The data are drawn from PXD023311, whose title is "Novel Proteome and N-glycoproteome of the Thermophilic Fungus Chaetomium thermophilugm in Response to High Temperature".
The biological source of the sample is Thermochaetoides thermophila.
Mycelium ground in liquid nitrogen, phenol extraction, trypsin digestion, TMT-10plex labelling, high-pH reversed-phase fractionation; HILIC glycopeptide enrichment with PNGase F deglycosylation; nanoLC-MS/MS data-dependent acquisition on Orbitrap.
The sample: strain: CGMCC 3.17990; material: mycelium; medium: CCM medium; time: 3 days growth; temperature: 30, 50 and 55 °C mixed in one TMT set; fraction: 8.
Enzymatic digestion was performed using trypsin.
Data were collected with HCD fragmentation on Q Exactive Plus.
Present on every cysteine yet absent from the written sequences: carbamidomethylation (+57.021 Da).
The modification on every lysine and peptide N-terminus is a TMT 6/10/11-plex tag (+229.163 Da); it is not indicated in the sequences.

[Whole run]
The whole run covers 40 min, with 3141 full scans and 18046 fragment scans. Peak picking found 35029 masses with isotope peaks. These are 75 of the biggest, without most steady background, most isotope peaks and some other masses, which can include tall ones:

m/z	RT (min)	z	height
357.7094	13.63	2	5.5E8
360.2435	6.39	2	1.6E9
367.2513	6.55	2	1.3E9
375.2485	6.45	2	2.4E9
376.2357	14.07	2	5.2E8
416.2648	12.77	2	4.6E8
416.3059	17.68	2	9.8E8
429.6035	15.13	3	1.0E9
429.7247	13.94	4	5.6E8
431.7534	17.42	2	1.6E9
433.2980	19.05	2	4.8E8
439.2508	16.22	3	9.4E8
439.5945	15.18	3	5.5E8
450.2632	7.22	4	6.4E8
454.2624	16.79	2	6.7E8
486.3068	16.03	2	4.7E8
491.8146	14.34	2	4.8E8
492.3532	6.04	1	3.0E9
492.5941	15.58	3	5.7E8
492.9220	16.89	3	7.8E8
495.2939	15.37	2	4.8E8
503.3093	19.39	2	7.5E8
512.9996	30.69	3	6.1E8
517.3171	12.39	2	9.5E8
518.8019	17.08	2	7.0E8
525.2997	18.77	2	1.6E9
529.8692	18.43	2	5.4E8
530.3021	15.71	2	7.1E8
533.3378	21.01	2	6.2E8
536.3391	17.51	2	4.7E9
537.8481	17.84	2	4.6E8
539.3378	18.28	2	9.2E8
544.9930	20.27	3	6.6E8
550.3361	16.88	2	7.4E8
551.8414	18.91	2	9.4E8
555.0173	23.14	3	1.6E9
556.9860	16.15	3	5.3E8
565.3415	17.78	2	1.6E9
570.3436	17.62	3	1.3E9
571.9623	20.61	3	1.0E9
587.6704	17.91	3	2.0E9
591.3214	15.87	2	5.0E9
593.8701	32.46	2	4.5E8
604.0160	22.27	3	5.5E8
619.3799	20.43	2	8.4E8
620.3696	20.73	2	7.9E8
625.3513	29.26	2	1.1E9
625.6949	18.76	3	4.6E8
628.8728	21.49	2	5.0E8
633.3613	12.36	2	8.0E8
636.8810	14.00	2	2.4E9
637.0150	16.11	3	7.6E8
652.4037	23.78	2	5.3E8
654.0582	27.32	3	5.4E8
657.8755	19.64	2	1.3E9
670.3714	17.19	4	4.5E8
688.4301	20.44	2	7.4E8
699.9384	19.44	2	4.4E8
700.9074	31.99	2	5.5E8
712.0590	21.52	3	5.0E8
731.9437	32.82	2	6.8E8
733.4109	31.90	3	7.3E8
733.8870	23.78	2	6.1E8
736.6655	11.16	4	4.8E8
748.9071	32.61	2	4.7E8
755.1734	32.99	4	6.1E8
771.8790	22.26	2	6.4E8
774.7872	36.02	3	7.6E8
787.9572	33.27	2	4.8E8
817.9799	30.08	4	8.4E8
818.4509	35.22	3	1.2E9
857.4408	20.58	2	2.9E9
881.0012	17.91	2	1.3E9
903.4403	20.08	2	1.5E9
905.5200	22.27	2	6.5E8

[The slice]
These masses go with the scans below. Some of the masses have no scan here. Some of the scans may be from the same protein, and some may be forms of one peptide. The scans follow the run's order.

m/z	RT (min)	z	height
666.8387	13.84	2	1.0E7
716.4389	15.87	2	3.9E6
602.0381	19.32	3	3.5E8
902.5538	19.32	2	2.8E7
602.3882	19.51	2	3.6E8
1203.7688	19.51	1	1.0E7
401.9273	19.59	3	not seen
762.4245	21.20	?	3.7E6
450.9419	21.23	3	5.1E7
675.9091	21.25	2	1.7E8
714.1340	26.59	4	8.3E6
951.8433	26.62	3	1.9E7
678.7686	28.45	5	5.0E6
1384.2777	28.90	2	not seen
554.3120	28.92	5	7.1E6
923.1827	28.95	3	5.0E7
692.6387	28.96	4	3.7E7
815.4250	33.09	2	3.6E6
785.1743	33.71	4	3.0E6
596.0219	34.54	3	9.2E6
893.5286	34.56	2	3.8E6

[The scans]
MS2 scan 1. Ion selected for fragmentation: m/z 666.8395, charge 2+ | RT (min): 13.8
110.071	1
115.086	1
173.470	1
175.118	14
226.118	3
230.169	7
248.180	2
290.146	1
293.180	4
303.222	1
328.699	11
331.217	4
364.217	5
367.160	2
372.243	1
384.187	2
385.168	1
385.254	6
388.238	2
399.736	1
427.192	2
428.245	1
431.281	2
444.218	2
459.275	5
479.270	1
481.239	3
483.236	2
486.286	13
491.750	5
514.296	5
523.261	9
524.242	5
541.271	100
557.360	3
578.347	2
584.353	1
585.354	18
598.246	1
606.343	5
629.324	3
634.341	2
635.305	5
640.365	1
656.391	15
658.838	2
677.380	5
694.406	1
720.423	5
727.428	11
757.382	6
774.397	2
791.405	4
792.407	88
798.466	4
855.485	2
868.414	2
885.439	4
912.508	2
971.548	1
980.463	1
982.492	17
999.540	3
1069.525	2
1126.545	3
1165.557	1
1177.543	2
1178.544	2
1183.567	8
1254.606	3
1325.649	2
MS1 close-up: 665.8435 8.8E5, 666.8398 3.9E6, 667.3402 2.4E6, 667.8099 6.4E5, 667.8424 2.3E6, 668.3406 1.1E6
Rank 1: TGAFADPPGDR (confidence 0.99)
Protein: Kelch repeat-containing protein (CTHT_0037860, G0S878, Chaetomium thermophilum)
Fragment ions: 541.271 is y5, 792.407 is b6, 175.118 is y1, 523.261 is y5-H2O, 230.169 is tag ion, 606.343 is b4, 459.275 is b3, 677.380 is b5, 524.242 is y5-NH3, 331.217 is b1, 367.160 is internal DPPG, 444.218 is y4, 427.192 is y4-NH3, 774.397 is b6-H2O, 388.238 is b2, 578.347 is a4, 431.281 is a3, 303.222 is a1, 290.146 is y2

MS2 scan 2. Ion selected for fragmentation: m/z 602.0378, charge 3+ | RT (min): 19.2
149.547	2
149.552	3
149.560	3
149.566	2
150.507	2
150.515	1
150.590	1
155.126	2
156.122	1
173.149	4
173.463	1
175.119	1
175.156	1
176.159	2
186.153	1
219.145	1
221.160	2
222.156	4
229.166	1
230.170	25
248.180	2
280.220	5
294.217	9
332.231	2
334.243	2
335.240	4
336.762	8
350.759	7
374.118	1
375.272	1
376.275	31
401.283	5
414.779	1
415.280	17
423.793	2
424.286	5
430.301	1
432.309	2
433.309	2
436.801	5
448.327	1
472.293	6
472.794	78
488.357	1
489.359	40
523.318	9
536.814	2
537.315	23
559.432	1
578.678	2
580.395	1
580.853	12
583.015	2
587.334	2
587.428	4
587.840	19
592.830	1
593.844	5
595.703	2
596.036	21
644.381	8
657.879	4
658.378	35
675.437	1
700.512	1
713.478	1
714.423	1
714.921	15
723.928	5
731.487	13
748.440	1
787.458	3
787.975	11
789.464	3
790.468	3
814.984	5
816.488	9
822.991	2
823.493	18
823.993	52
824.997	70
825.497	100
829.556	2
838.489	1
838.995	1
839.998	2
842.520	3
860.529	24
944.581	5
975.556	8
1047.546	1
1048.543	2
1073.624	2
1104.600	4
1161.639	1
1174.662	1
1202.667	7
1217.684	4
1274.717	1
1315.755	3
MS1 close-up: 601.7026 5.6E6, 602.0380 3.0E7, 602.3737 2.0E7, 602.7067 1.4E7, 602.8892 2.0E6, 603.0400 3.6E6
Rank 1: KIEDEEILK (confidence 0.99)
Protein: Putative curved DNA-binding protein (CTHT_0023380, G0S4S7, Chaetomium thermophilum)
Fragment ions: 472.794 is b4++, 489.359 is y2, 658.378 is b7++, 376.275 is y1, 230.170 is tag ion, 860.529 is y5, 537.315 is b5++, 596.036 is precursor-H2O+++, 415.280 is b3++, 714.921 is b8++, 731.487 is y4, 294.217 is b1++, 975.556 is y6, 350.759 is b2++, 1202.667 is b6, 944.581 is b4, 1104.600 is y7, 587.428 is b1, 1217.684 is y8, 842.520 is y5-H2O, 1315.755 is b7, 1073.624 is b5, 829.556 is b3, 700.512 is b2, 713.478 is y4-H2O, 592.830 is b6-H2O++, 559.432 is a1, 374.118 is internal EDE

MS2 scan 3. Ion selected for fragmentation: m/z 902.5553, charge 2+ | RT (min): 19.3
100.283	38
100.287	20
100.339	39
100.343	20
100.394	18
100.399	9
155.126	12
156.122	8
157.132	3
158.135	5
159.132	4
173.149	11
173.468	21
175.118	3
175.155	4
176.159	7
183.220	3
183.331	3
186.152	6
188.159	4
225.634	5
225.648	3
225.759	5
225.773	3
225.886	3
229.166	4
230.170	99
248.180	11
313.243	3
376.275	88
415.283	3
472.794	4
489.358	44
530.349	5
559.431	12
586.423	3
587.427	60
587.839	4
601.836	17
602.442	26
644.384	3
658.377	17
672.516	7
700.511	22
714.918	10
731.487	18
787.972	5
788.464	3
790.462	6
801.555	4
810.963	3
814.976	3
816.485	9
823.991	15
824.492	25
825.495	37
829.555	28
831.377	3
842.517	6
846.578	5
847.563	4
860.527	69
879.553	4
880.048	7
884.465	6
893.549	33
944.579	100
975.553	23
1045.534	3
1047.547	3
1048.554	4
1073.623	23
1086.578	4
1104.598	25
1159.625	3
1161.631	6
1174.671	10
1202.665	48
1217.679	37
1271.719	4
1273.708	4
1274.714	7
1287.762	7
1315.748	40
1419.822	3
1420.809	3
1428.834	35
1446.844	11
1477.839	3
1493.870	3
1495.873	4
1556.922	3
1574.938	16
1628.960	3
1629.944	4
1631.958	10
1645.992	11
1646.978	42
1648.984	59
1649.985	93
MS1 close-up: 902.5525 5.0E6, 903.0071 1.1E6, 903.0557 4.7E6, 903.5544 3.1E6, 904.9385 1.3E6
The same neutral mass as scan 2, at another charge and at about the same time. Shared peaks include scan 2's b8++, y1, y2, y4, y5, y6, y7 and y8.
Rank 1: KIEDEEILK (confidence 0.99)
Protein: Putative curved DNA-binding protein (CTHT_0023380, G0S4S7, Chaetomium thermophilum)
Fragment ions: 944.579 is b4, 230.170 is tag ion, 376.275 is y1, 860.527 is y5, 587.427 is b1, 1202.665 is b6, 489.358 is y2, 1315.748 is b7, 1217.679 is y8, 1428.834 is b8, 893.549 is precursor-H2O++, 829.555 is b3, 602.442 is y3, 1104.598 is y7, 1073.623 is b5, 975.553 is y6, 700.511 is b2, 731.487 is y4, 601.836 is b6++, 658.377 is b7++, 559.431 is a1, 714.918 is b8++, 1174.671 is a6, 672.516 is a2, 842.517 is y5-H2O, 1086.578 is y7-H2O, 472.794 is b4++, 801.555 is a3

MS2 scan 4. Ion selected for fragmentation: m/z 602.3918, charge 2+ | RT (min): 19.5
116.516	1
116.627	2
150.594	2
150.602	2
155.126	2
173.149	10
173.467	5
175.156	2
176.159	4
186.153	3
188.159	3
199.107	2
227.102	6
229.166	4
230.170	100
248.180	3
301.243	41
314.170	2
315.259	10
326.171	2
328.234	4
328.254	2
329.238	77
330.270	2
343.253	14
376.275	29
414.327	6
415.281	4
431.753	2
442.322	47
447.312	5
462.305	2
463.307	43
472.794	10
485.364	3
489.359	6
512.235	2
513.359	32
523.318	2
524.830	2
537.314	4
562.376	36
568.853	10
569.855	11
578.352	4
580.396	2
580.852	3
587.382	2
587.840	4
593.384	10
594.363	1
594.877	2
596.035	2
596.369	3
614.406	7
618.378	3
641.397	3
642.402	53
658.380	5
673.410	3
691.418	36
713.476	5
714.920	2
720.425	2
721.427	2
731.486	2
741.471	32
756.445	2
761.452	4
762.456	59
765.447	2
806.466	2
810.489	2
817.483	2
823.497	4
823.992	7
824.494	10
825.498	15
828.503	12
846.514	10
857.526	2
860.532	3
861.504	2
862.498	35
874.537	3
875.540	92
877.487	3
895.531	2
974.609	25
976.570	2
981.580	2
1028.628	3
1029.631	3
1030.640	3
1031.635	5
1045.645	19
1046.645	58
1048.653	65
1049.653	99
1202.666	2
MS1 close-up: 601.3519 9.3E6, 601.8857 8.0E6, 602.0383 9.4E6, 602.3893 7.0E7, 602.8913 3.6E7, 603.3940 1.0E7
Rank 1: VLAEVSK (confidence 0.90)
Protein: Putative curved DNA-binding protein (CTHT_0023380, G0S4S7, Chaetomium thermophilum)
Fragment ions: 230.170 is tag ion, 875.540 is y6, 329.238 is b1, 762.456 is y5, 642.402 is b4, 442.322 is b2, 463.307 is y2, 301.243 is a1, 562.376 is y3, 691.418 is y4, 741.471 is b5, 513.359 is b3, 376.275 is y1, 828.503 is b6, 593.384 is precursor-H2O++, 614.406 is a4, 414.327 is a2, 713.476 is a5, 485.364 is a3, 673.410 is y4-H2O, 857.526 is y6-H2O, 314.170 is internal LAE, 810.489 is b6-H2O

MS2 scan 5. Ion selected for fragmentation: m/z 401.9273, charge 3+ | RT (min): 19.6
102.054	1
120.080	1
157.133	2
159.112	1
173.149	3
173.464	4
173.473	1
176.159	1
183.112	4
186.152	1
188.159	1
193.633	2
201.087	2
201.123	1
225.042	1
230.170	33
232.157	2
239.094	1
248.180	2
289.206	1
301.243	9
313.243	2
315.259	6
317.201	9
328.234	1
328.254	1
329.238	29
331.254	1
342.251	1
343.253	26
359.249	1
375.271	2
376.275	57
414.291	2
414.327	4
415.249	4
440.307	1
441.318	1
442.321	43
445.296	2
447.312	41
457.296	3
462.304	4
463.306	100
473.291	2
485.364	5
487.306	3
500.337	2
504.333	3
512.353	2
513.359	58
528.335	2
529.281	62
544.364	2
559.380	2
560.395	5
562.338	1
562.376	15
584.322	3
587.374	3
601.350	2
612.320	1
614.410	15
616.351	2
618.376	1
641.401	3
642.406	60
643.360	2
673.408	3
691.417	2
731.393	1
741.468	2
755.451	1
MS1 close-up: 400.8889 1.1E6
Same neutral mass as scan 4, at another charge and at about the same time. The peaks in common include that scan's b2, b3, b4, b5, y1, y2, y3 and y4.
Rank 1: VLAEVSK (confidence 0.98)
Protein: Putative curved DNA-binding protein (CTHT_0023380, G0S4S7, Chaetomium thermophilum)
Fragment ions: 463.306 is y2, 642.406 is b4, 513.359 is b3, 376.275 is y1, 442.321 is b2, 230.170 is tag ion, 329.238 is b1, 614.410 is a4, 562.376 is y3, 301.243 is a1, 485.364 is a3, 414.327 is a2, 673.408 is y4-H2O, 232.157 is y2++, 741.468 is b5, 445.296 is y2-H2O, 544.364 is y3-H2O, 201.087 is internal AE, 691.417 is y4, 359.249 is y1-NH3, 102.054 is immonium E

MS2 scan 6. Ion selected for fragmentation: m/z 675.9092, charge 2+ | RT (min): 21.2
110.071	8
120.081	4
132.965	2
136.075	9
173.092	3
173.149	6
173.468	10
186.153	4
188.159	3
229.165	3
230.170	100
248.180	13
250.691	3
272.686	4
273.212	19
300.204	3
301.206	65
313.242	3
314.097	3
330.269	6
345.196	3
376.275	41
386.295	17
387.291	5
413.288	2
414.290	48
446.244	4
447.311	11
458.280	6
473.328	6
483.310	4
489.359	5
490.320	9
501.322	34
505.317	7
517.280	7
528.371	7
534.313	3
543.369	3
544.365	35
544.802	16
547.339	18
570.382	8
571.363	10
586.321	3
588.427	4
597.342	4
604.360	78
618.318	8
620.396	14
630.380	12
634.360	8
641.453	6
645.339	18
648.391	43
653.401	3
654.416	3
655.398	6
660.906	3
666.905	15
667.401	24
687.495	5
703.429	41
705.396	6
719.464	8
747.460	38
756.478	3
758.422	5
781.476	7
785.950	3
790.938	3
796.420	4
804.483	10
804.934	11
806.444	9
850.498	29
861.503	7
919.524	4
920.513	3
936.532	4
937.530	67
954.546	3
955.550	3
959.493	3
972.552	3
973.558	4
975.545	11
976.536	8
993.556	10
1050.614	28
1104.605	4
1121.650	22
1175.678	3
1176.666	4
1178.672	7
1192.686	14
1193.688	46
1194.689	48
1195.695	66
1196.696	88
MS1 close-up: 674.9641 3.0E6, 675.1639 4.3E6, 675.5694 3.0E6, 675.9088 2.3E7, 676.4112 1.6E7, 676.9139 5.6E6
Rank 1: AISFVGGNK (confidence 0.99)
Protein: methylmalonate-semialdehyde dehydrogenase (CoA acylating) (CTHT_0053600, G0SBH5, Chaetomium thermophilum)
Fragment ions: 230.170 is tag ion, 604.360 is y4, 937.530 is y7, 301.206 is b1, 414.290 is b2, 648.391 is b4, 376.275 is y1, 703.429 is y5, 747.460 is b5, 501.322 is b3, 850.498 is y6, 1050.614 is y8, 667.401 is precursor-NH3++, 273.212 is a1, 547.339 is y3, 386.295 is a2, 666.905 is precursor-H2O++, 620.396 is a4, 630.380 is b4-H2O, 975.545 is b8, 804.483 is b6, 490.320 is y2, 719.464 is a5, 861.503 is b7, 473.328 is a3, 120.081 is immonium F, 919.524 is y7-H2O, 483.310 is b3-H2O

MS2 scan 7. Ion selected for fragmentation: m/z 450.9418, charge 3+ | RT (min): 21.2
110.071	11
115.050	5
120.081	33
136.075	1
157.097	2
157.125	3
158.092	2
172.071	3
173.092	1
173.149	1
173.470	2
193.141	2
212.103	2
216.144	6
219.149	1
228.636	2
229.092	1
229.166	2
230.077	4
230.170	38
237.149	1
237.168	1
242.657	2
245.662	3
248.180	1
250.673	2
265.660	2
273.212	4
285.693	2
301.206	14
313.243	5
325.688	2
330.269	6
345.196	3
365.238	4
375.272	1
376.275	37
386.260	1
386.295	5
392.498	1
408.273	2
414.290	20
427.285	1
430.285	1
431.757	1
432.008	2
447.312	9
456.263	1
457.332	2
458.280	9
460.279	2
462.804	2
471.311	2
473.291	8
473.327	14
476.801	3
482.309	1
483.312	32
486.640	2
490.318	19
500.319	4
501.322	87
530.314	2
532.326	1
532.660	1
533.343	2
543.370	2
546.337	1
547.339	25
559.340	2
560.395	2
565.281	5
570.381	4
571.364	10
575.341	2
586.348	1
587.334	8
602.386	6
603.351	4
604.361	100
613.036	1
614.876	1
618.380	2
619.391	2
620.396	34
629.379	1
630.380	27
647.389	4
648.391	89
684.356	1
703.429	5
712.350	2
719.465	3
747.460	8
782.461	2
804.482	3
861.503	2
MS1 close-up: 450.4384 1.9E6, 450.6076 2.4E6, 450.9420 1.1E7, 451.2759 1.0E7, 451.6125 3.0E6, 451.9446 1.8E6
Same neutral mass as scan 6, in a different charge state and at about the same time. Recurring here: scan 6's b5, b6, b7, y1, y2, y3, y4 and y5.
Rank 1: AISFVGGNK (confidence 0.99)
Protein: methylmalonate-semialdehyde dehydrogenase (CoA acylating) (CTHT_0053600, G0SBH5, Chaetomium thermophilum)
Fragment ions: 604.361 is y4, 648.391 is b4, 501.322 is b3, 230.170 is tag ion, 376.275 is y1, 620.396 is a4, 120.081 is immonium F, 483.312 is b3-H2O, 630.380 is b4-H2O, 547.339 is y3, 414.290 is b2, 490.318 is y2, 473.327 is a3, 301.206 is b1, 473.291 is y2-NH3, 747.460 is b5, 587.334 is y4-NH3, 703.429 is y5, 386.295 is a2, 115.050 is internal GG, 273.212 is a1, 804.482 is b6, 719.465 is a5, 245.662 is y2++, 172.071 is internal GN, 530.314 is y3-NH3, 157.097 is internal VG, 265.660 is y3-NH3++, 861.503 is b7, 586.348 is y4-H2O, 237.149 is y2-NH3++, 229.092 is internal GGN

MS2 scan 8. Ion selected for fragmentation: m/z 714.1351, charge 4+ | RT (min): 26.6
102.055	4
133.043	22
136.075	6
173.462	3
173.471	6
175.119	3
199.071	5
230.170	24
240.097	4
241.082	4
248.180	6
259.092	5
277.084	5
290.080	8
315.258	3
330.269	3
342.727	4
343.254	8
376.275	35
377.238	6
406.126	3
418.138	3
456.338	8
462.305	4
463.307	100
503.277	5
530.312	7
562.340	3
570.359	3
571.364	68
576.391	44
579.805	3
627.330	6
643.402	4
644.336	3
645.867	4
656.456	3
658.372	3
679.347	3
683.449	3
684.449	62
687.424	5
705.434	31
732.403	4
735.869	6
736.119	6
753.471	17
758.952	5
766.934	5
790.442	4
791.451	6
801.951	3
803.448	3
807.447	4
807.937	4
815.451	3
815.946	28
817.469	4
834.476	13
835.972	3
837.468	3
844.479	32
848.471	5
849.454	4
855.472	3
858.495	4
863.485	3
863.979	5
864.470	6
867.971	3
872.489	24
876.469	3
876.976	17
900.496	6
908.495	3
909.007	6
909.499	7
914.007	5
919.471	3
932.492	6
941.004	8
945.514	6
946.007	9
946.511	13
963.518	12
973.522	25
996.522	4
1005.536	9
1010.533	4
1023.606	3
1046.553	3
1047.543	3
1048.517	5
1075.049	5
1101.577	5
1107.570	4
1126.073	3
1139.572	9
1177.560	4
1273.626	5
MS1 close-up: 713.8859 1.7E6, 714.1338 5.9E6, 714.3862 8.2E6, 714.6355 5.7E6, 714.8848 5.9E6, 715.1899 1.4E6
Rank 1: IIDICEQGDKLM[+15.9949]EEELSK (confidence 0.99)
Protein: Putative curved DNA-binding protein (CTHT_0023380, G0S4S7, Chaetomium thermophilum)
Fragment ions: 463.307 is y2, 571.364 is b3, 684.449 is b4, 576.391 is y3, 376.275 is y1, 844.479 is b5, 705.434 is y4, 815.946 is b10++, 973.522 is b6, 230.170 is tag ion, 872.489 is b11++, 133.043 is immonium C(cam), 876.976 is y11++, 946.511 is b12++ 13C, 834.476 is y5, 963.518 is y6, 946.007 is b12++, 1139.572 is b15++, 343.254 is b1, 456.338 is b2, 941.004 is y12++, 290.080 is internal CE, 530.312 is internal GDK, 945.514 is y6-H2O, 909.007 is y12-CH4SO++, 932.492 is y12-NH3++, 259.092 is internal EE, 1075.049 is b14++, 277.084 is internal M[+15.9949]E, 1101.577 is b7, 1273.626 is b9, 687.424 is y4-H2O, 848.471 is y10++, 863.979 is b11-NH3++, 996.522 is y13-H2O++, 241.082 is internal EE-H2O, 1010.533 is b13++, 102.055 is immonium E, 643.402 is internal GDKL, 406.126 is internal M[+15.9949]EE, 658.372 is internal QGDK, 867.971 is y11-H2O++, 656.456 is a4, 863.485 is b11-H2O++, 1046.553 is y7-CH4SO, 418.138 is internal CEQ, 315.258 is a1

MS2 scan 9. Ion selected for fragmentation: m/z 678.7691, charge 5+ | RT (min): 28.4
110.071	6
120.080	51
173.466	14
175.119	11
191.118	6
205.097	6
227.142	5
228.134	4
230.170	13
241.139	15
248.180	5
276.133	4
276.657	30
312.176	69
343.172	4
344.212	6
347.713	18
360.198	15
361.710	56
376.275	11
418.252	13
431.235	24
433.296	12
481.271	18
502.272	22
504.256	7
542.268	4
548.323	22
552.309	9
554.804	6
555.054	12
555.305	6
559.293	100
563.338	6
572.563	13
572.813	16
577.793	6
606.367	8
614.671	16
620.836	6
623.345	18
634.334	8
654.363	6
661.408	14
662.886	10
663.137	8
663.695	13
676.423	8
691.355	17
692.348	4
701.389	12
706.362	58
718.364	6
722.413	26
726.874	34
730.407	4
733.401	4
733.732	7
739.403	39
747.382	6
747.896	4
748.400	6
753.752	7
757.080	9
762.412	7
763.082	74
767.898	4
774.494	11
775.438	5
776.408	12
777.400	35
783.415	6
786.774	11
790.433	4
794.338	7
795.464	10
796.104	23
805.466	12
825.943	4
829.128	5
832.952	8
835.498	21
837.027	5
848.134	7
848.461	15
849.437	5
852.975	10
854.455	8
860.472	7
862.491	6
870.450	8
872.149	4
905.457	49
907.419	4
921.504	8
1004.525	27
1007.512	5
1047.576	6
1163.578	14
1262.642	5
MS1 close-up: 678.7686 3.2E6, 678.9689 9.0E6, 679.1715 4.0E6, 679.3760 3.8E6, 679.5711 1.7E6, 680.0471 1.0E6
Rank 1: NHAAVLPDANKN[+0.9840]HFLNAVVGAAFGAAGQR (confidence 0.85); alternatively NHAAVLPDAN[+0.9840]KNHFLNAVVGAAFGAAGQR (confidence 0.10)
The peaks do not settle the modification site.
Protein: methylmalonate-semialdehyde dehydrogenase (CoA acylating) (CTHT_0053600, G0SBH5, Chaetomium thermophilum)
Fragment ions (top candidate): 559.293 is y6, 763.082 is b17+++, 312.176 is b4++, 706.362 is y7, 361.710 is b5++, 120.080 is immonium F, 905.457 is y10, 739.403 is b16+++, 777.400 is y8, 276.657 is b3++, 1004.525 is y11, 722.413 is b5, 431.235 is y4, 796.104 is b18+++, 502.272 is y5, 835.498 is b6, 481.271 is b2, 623.345 is b4, 614.671 is b13+++, 241.139 is b2++, 360.198 is y3, 848.461 is b20+++ 13C, 663.695 is b14+++, 230.170 is tag ion, 418.252 is b6++, 701.389 is y15++, 175.119 is y1, 852.975 is b12++, 795.464 is b11++, 552.309 is b3, 870.450 is internal PDANKN[+0.9840], 921.504 is b13++, 848.134 is b20+++, 344.212 is b1, 110.071 is immonium H, 1047.576 is b8, 205.097 is internal FG, 829.128 is b19+++, 276.133 is internal AFG, 228.134 is internal LN, 542.268 is y6-NH3, 343.172 is y3-NH3

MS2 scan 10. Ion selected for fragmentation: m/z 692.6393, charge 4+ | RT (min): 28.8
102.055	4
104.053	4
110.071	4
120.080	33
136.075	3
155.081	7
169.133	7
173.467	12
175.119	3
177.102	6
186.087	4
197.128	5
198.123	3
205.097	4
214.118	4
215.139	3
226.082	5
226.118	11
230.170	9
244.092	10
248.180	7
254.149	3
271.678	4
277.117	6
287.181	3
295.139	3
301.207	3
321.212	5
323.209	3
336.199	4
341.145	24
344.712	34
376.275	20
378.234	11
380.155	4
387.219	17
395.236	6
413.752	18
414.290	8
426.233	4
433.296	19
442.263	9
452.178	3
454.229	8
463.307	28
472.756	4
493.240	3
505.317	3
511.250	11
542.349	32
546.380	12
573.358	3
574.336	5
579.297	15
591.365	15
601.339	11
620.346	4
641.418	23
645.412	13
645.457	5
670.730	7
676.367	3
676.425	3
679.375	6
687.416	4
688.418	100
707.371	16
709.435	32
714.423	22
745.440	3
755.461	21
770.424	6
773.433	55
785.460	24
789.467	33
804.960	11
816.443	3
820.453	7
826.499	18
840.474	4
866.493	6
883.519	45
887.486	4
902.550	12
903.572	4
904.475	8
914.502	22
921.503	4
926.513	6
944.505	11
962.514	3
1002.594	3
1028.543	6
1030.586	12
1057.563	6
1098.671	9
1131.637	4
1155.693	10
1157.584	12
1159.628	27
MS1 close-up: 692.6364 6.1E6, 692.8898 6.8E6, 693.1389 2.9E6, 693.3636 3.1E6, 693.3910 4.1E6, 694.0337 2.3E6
Rank 1: ALQVNAGFEPGADLGPVITPQSK (confidence 0.99)
Protein: methylmalonate-semialdehyde dehydrogenase (CoA acylating) (CTHT_0053600, G0SBH5, Chaetomium thermophilum)
Fragment ions: 688.418 is y4, 883.519 is b7, 344.712 is y4++, 120.080 is immonium F, 789.467 is y5, 542.349 is b3, 463.307 is y2, 1159.628 is b9, 341.145 is internal PGAD, 641.418 is b4, 755.461 is b5, 376.275 is y1, 826.499 is b6, 591.365 is y3, 902.550 is y6, 1030.586 is b8, 804.960 is y14++, 226.118 is internal PQ, 511.250 is internal PGADLG, 244.092 is internal GAD, 1155.693 is y9, 230.170 is tag ion, 1098.671 is y8, 414.290 is b2, 454.229 is internal PGADL, 169.133 is internal PV-CO, 155.081 is internal PG, 177.102 is internal GF-CO, 277.117 is internal FE, 866.493 is b7-NH3, 395.236 is y5++, 197.128 is internal PV, 574.336 is y3-NH3, 336.199 is y4-NH3++, 186.087 is internal NA, 214.118 is internal VN, 102.055 is immonium E, 205.097 is internal GF, 1131.637 is a9, 1002.594 is a8, 573.358 is y3-H2O, 301.207 is b1, 215.139 is internal IT, 962.514 is y17-H2O++, 254.149 is internal GPV, 198.123 is internal PQ-CO, 287.181 is y3-H2O++
Probable co-eluting peptide: MIVENAGLEGSVVIGK/3 at m/z 692.07, with 433.296 is y2, 546.380 is y3, 816.443 is b5, 887.486 is b6, 944.505 is b7

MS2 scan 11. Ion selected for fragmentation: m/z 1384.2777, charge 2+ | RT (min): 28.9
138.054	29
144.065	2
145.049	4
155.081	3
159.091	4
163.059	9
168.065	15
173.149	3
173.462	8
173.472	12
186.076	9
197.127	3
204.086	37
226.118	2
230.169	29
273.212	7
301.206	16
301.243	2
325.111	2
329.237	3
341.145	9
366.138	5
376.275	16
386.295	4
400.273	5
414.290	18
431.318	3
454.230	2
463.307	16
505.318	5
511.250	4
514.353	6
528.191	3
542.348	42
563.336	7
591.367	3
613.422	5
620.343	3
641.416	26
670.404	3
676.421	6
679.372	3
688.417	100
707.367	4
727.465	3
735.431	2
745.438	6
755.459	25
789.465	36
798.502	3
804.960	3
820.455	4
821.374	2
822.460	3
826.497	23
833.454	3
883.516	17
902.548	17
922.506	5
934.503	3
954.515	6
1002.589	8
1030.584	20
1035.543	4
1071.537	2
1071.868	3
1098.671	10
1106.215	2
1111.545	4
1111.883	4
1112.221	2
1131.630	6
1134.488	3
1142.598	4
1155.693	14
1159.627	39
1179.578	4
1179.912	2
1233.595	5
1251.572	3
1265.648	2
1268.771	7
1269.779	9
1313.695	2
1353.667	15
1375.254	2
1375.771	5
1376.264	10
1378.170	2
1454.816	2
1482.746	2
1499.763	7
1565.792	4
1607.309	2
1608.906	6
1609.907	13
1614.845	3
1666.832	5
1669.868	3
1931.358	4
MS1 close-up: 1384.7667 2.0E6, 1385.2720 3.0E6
The same neutral mass as scan 10, at another charge and at about the same time. Shared peaks include scan 10's y2, y3, y4, y5, y6, y8, y9 and y14++.
Rank 1: ALQVNAGFEPGADLGPVITPQSK (confidence 0.90)
Protein: methylmalonate-semialdehyde dehydrogenase (CoA acylating) (CTHT_0053600, G0SBH5, Chaetomium thermophilum)
Fragment ions: 688.417 is y4, 542.348 is b3, 1159.627 is b9, 789.465 is y5, 230.169 is tag ion, 641.416 is b4, 755.459 is b5, 826.497 is b6, 1030.584 is b8, 414.290 is b2, 902.548 is y6, 883.516 is b7, 463.307 is y2, 301.206 is b1, 376.275 is y1, 1155.693 is y9, 1098.671 is y8, 1269.779 is y10 13C, 341.145 is internal PGAD, 1002.589 is a8, 1268.771 is y10, 1499.763 is b13, 273.212 is a1, 1131.630 is a9, 514.353 is a3, 1608.906 is y14, 613.422 is a4, 1142.598 is b9-NH3, 386.295 is a2, 511.250 is internal PGADLG, 197.127 is internal PV, 591.367 is y3, 934.503 is y16-NH3++, 670.404 is y4-H2O, 727.465 is a5, 804.960 is y14++, 798.502 is a6, 1669.868 is b15, 155.081 is internal PG, 1313.695 is b11, 1482.746 is b13-NH3, 454.230 is internal PGADL, 226.118 is internal PQ, 1375.254 is precursor-H2O++

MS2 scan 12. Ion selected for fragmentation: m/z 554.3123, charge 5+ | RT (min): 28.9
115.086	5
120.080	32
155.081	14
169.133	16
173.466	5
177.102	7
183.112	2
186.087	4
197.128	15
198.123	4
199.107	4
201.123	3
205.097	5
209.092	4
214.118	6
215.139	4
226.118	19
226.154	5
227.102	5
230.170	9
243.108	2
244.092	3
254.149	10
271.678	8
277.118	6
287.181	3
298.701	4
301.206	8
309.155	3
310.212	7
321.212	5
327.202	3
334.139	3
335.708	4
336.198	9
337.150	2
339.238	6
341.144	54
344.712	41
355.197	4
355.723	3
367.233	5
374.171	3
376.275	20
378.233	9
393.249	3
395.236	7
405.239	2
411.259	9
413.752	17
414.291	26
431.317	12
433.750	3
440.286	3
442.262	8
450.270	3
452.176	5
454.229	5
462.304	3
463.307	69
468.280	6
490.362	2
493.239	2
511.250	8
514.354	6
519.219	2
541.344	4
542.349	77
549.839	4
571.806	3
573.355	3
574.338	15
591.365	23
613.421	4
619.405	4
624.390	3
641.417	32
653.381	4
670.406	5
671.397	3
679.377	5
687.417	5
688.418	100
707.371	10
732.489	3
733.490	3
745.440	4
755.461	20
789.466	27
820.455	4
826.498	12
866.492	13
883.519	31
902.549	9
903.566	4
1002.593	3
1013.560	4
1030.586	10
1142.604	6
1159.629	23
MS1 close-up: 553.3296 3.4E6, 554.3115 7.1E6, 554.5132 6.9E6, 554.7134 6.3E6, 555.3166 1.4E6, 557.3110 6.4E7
Same neutral mass as scan 10, in a different charge state and at about the same time. The peaks in common include that scan's y1, y2, y3, y4, y4++, y5, y5++ and y6.
Rank 1: ALQVNAGFEPGADLGPVITPQSK (confidence 0.99)
Protein: methylmalonate-semialdehyde dehydrogenase (CoA acylating) (CTHT_0053600, G0SBH5, Chaetomium thermophilum)
Fragment ions: 688.418 is y4, 542.349 is b3, 463.307 is y2, 341.144 is internal PGAD, 344.712 is y4++, 120.080 is immonium F, 641.417 is b4, 883.519 is b7, 789.466 is y5, 414.291 is b2, 591.365 is y3, 1159.629 is b9, 376.275 is y1, 755.461 is b5, 226.118 is internal PQ, 169.133 is internal PV-CO, 574.338 is y3-NH3, 197.128 is internal PV, 155.081 is internal PG, 866.492 is b7-NH3, 826.498 is b6, 1030.586 is b8, 254.149 is internal GPV, 902.549 is y6, 336.198 is y4-NH3++, 230.170 is tag ion, 411.259 is internal PVIT, 511.250 is internal PGADLG, 301.206 is b1, 177.102 is internal GF-CO, 395.236 is y5++, 310.212 is internal PVI, 1142.604 is b9-NH3, 514.354 is a3, 214.118 is internal VN, 277.118 is internal FE, 227.102 is internal EP, 205.097 is internal GF, 367.233 is internal LGPV, 670.406 is y4-H2O, 454.229 is internal PGADL, 186.087 is internal NA, 199.107 is internal TP, 198.123 is internal PQ-CO, 215.139 is internal IT, 613.421 is a4, 335.708 is y4-H2O++, 549.839 is y8++, 209.092 is internal EP-H2O, 1013.560 is b8-NH3, 1002.593 is a8, 287.181 is y3-H2O++, 671.397 is y4-NH3, 334.139 is internal GFE, 244.092 is internal GAD, 624.390 is b4-NH3, 374.171 is internal FEP, 573.355 is y3-H2O, 243.108 is internal NAG

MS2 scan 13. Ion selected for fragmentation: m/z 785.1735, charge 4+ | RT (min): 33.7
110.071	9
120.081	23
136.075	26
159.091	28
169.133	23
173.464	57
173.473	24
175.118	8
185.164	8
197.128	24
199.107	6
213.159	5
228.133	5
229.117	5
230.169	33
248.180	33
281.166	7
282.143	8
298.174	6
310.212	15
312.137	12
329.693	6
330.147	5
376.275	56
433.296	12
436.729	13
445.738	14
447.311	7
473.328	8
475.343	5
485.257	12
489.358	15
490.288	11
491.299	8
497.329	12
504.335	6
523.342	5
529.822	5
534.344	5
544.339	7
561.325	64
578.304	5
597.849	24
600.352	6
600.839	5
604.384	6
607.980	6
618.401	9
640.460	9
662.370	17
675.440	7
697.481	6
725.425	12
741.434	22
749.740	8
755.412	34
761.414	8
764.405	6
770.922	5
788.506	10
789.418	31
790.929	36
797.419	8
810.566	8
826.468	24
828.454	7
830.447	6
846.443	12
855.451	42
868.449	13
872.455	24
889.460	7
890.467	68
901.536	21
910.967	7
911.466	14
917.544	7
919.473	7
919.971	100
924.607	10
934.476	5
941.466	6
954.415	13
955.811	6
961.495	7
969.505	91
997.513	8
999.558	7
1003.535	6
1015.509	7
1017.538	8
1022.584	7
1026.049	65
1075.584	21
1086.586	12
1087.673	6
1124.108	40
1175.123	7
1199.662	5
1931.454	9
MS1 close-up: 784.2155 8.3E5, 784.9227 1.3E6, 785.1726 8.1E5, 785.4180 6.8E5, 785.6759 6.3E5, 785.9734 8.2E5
Rank 1: M[+15.9949]LAPMTPVLVEEAWEHRPEWLK at M+1 (confidence 0.99)
Protein: Isoleucine--tRNA ligase, mitochondrial (CTHT_0073700, G0SHX4, Chaetomium thermophilum)
Fragment ions: 919.971 is y12++, 969.505 is y13++, 890.467 is b6, 1026.049 is y14++, 561.325 is b3, 376.275 is y1, 855.451 is y11++, 1124.108 is y16++, 790.929 is y10++, 755.412 is y9++, 230.169 is tag ion, 789.418 is b5, 159.091 is immonium W, 597.849 is y7++, 197.128 is internal PV, 872.455 is b6-H2O, 826.468 is b6-CH4SO, 169.133 is internal PV-CO, 1075.584 is y15++, 901.536 is y5, 662.370 is y8++, 489.358 is y2, 310.212 is internal PVL, 911.466 is y12-NH3++, 846.443 is y11-H2O++, 725.425 is b5-CH4SO, 497.329 is b3-CH4SO, 1086.586 is b8, 312.137 is internal PMT-H2O, 490.288 is b2, 110.071 is immonium H, 749.740 is y16+++, 185.164 is internal VL-CO, 1017.538 is y14-NH3++, 1022.584 is b8-CH4SO, 910.967 is y12-H2O++, 675.440 is y3, 199.107 is internal TP, 298.174 is internal TPV, 1199.662 is b9, 213.159 is internal VL, 229.117 is internal VE, 330.147 is internal PMT

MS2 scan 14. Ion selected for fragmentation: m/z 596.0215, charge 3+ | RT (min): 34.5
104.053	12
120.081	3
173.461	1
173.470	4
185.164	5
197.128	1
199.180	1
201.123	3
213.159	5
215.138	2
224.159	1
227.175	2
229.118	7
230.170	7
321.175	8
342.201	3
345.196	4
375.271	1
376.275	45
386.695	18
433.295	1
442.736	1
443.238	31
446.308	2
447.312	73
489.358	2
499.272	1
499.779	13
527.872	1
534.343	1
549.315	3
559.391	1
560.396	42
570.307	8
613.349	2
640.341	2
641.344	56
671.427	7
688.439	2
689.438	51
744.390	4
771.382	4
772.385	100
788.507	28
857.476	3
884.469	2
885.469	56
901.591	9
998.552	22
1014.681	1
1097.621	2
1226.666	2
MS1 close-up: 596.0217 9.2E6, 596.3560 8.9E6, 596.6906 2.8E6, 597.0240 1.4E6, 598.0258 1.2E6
Rank 1: DPGAAMILVELAK (confidence 0.99)
Protein: methylmalonate-semialdehyde dehydrogenase (CoA acylating) (CTHT_0053600, G0SBH5, Chaetomium thermophilum)
Fragment ions: 772.385 is b6, 447.312 is y2, 641.344 is b5, 885.469 is b7, 689.438 is y4, 376.275 is y1, 560.396 is y3, 788.507 is y5, 998.552 is b8, 104.053 is immonium M, 901.591 is y6, 570.307 is b4, 229.118 is internal VE, 230.170 is tag ion, 671.427 is y4-H2O, 185.164 is internal LV-CO, 213.159 is internal LV, 345.196 is b1, 744.390 is a6, 342.201 is internal LVE, 857.476 is a7, 201.123 is internal VE-CO, 1097.621 is b9, 1226.666 is b10, 227.175 is internal IL, 613.349 is a5, 199.180 is internal IL-CO, 499.272 is b3, 1014.681 is y7, 224.159 is y2++

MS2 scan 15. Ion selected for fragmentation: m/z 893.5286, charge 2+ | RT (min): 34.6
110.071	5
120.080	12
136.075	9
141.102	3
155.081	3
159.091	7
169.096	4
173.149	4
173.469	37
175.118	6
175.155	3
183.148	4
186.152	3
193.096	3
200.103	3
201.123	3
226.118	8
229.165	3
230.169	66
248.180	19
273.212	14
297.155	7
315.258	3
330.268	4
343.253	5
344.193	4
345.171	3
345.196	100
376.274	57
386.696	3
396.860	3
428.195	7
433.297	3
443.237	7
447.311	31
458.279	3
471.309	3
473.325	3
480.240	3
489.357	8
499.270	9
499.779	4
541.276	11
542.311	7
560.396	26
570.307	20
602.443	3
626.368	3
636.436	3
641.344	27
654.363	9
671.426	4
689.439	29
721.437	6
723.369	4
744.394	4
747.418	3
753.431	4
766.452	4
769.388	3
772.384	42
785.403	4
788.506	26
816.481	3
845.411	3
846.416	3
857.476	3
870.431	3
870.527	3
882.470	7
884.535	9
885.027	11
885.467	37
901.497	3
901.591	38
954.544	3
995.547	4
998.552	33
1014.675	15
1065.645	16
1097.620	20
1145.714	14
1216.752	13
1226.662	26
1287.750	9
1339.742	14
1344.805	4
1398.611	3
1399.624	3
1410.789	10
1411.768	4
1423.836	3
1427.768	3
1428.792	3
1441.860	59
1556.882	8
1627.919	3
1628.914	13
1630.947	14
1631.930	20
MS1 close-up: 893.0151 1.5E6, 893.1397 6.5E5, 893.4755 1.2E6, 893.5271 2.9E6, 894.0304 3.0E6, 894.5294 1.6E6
The same neutral mass as scan 14, at another charge and at about the same time. Recurring here: that scan's b10, y1, y2, y3, y4, y5, y6 and y7.
Rank 1: DPGAAMILVELAK (confidence 0.99)
Protein: methylmalonate-semialdehyde dehydrogenase (CoA acylating) (CTHT_0053600, G0SBH5, Chaetomium thermophilum)
Fragment ions: 345.196 is b1, 230.169 is tag ion, 1441.860 is y12, 376.274 is y1, 772.384 is b6, 901.591 is y6, 885.467 is b7, 998.552 is b8, 447.311 is y2, 689.439 is y4, 641.344 is b5, 560.396 is y3, 788.506 is y5, 1226.662 is b10, 1097.620 is b9, 570.307 is b4, 1014.675 is y7, 1145.714 is y8, 1339.742 is b11, 1216.752 is y9, 541.276 is internal PGAAMI, 1410.789 is b12, 499.270 is b3, 226.118 is internal PGA, 542.311 is a4, 428.195 is internal PGAAM, 297.155 is internal PGAA, 721.437 is y12++, 1344.805 is y11, 744.394 is a6, 671.426 is y4-H2O, 857.476 is a7, 155.081 is internal PG, 200.103 is internal GAA

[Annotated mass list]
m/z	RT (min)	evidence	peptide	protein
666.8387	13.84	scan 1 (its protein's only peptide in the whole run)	TGAFADPPGDR	Kelch repeat-containing protein (G0S878) (rests on one peptide)
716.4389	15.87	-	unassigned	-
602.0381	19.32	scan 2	KIEDEEILK	Putative curved DNA-binding protein (G0S4S7)
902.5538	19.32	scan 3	KIEDEEILK	Putative curved DNA-binding protein (G0S4S7)
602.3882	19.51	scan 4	VLAEVSK	Putative curved DNA-binding protein (G0S4S7)
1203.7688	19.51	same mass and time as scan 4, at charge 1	VLAEVSK	Putative curved DNA-binding protein (G0S4S7)
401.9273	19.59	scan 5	VLAEVSK	Putative curved DNA-binding protein (G0S4S7)
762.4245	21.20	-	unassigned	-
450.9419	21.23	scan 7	AISFVGGNK	methylmalonate-semialdehyde dehydrogenase (CoA acylating) (G0SBH5)
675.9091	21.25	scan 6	AISFVGGNK	methylmalonate-semialdehyde dehydrogenase (CoA acylating) (G0SBH5)
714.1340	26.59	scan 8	IIDICEQGDKLM[+15.9949]EEELSK	Putative curved DNA-binding protein (G0S4S7)
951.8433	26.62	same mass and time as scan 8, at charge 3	IIDICEQGDKLM[+15.9949]EEELSK	Putative curved DNA-binding protein (G0S4S7)
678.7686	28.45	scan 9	NHAAVLPDANKN[+0.9840]HFLNAVVGAAFGAAGQR (site uncertain)	methylmalonate-semialdehyde dehydrogenase (CoA acylating) (G0SBH5)
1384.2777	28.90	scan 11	ALQVNAGFEPGADLGPVITPQSK	methylmalonate-semialdehyde dehydrogenase (CoA acylating) (G0SBH5)
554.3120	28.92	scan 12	ALQVNAGFEPGADLGPVITPQSK	methylmalonate-semialdehyde dehydrogenase (CoA acylating) (G0SBH5)
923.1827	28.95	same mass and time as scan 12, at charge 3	ALQVNAGFEPGADLGPVITPQSK	methylmalonate-semialdehyde dehydrogenase (CoA acylating) (G0SBH5)
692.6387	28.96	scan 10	ALQVNAGFEPGADLGPVITPQSK	methylmalonate-semialdehyde dehydrogenase (CoA acylating) (G0SBH5)
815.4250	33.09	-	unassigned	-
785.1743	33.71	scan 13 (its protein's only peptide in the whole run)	M[+15.9949]LAPMTPVLVEEAWEHRPEWLK at M+1	Isoleucine--tRNA ligase, mitochondrial (G0SHX4) (rests on one peptide)
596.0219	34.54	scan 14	DPGAAMILVELAK	methylmalonate-semialdehyde dehydrogenase (CoA acylating) (G0SBH5)
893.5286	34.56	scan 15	DPGAAMILVELAK	methylmalonate-semialdehyde dehydrogenase (CoA acylating) (G0SBH5)

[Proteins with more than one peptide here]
- Scans 2, 3, 4, 5 and 8: 3 peptides of Putative curved DNA-binding protein (CTHT_0023380, G0S4S7, Chaetomium thermophilum). These scans cover residues 31-37, 45-62 and 367-375 of its 415 residues.
- Scans 6, 7, 9, 10, 11, 12, 14 and 15: 4 peptides of methylmalonate-semialdehyde dehydrogenase (CoA acylating) (CTHT_0053600, G0SBH5, Chaetomium thermophilum). These scans cover residues 267-279, 309-317, 341-369 and 395-417 of its 589 residues.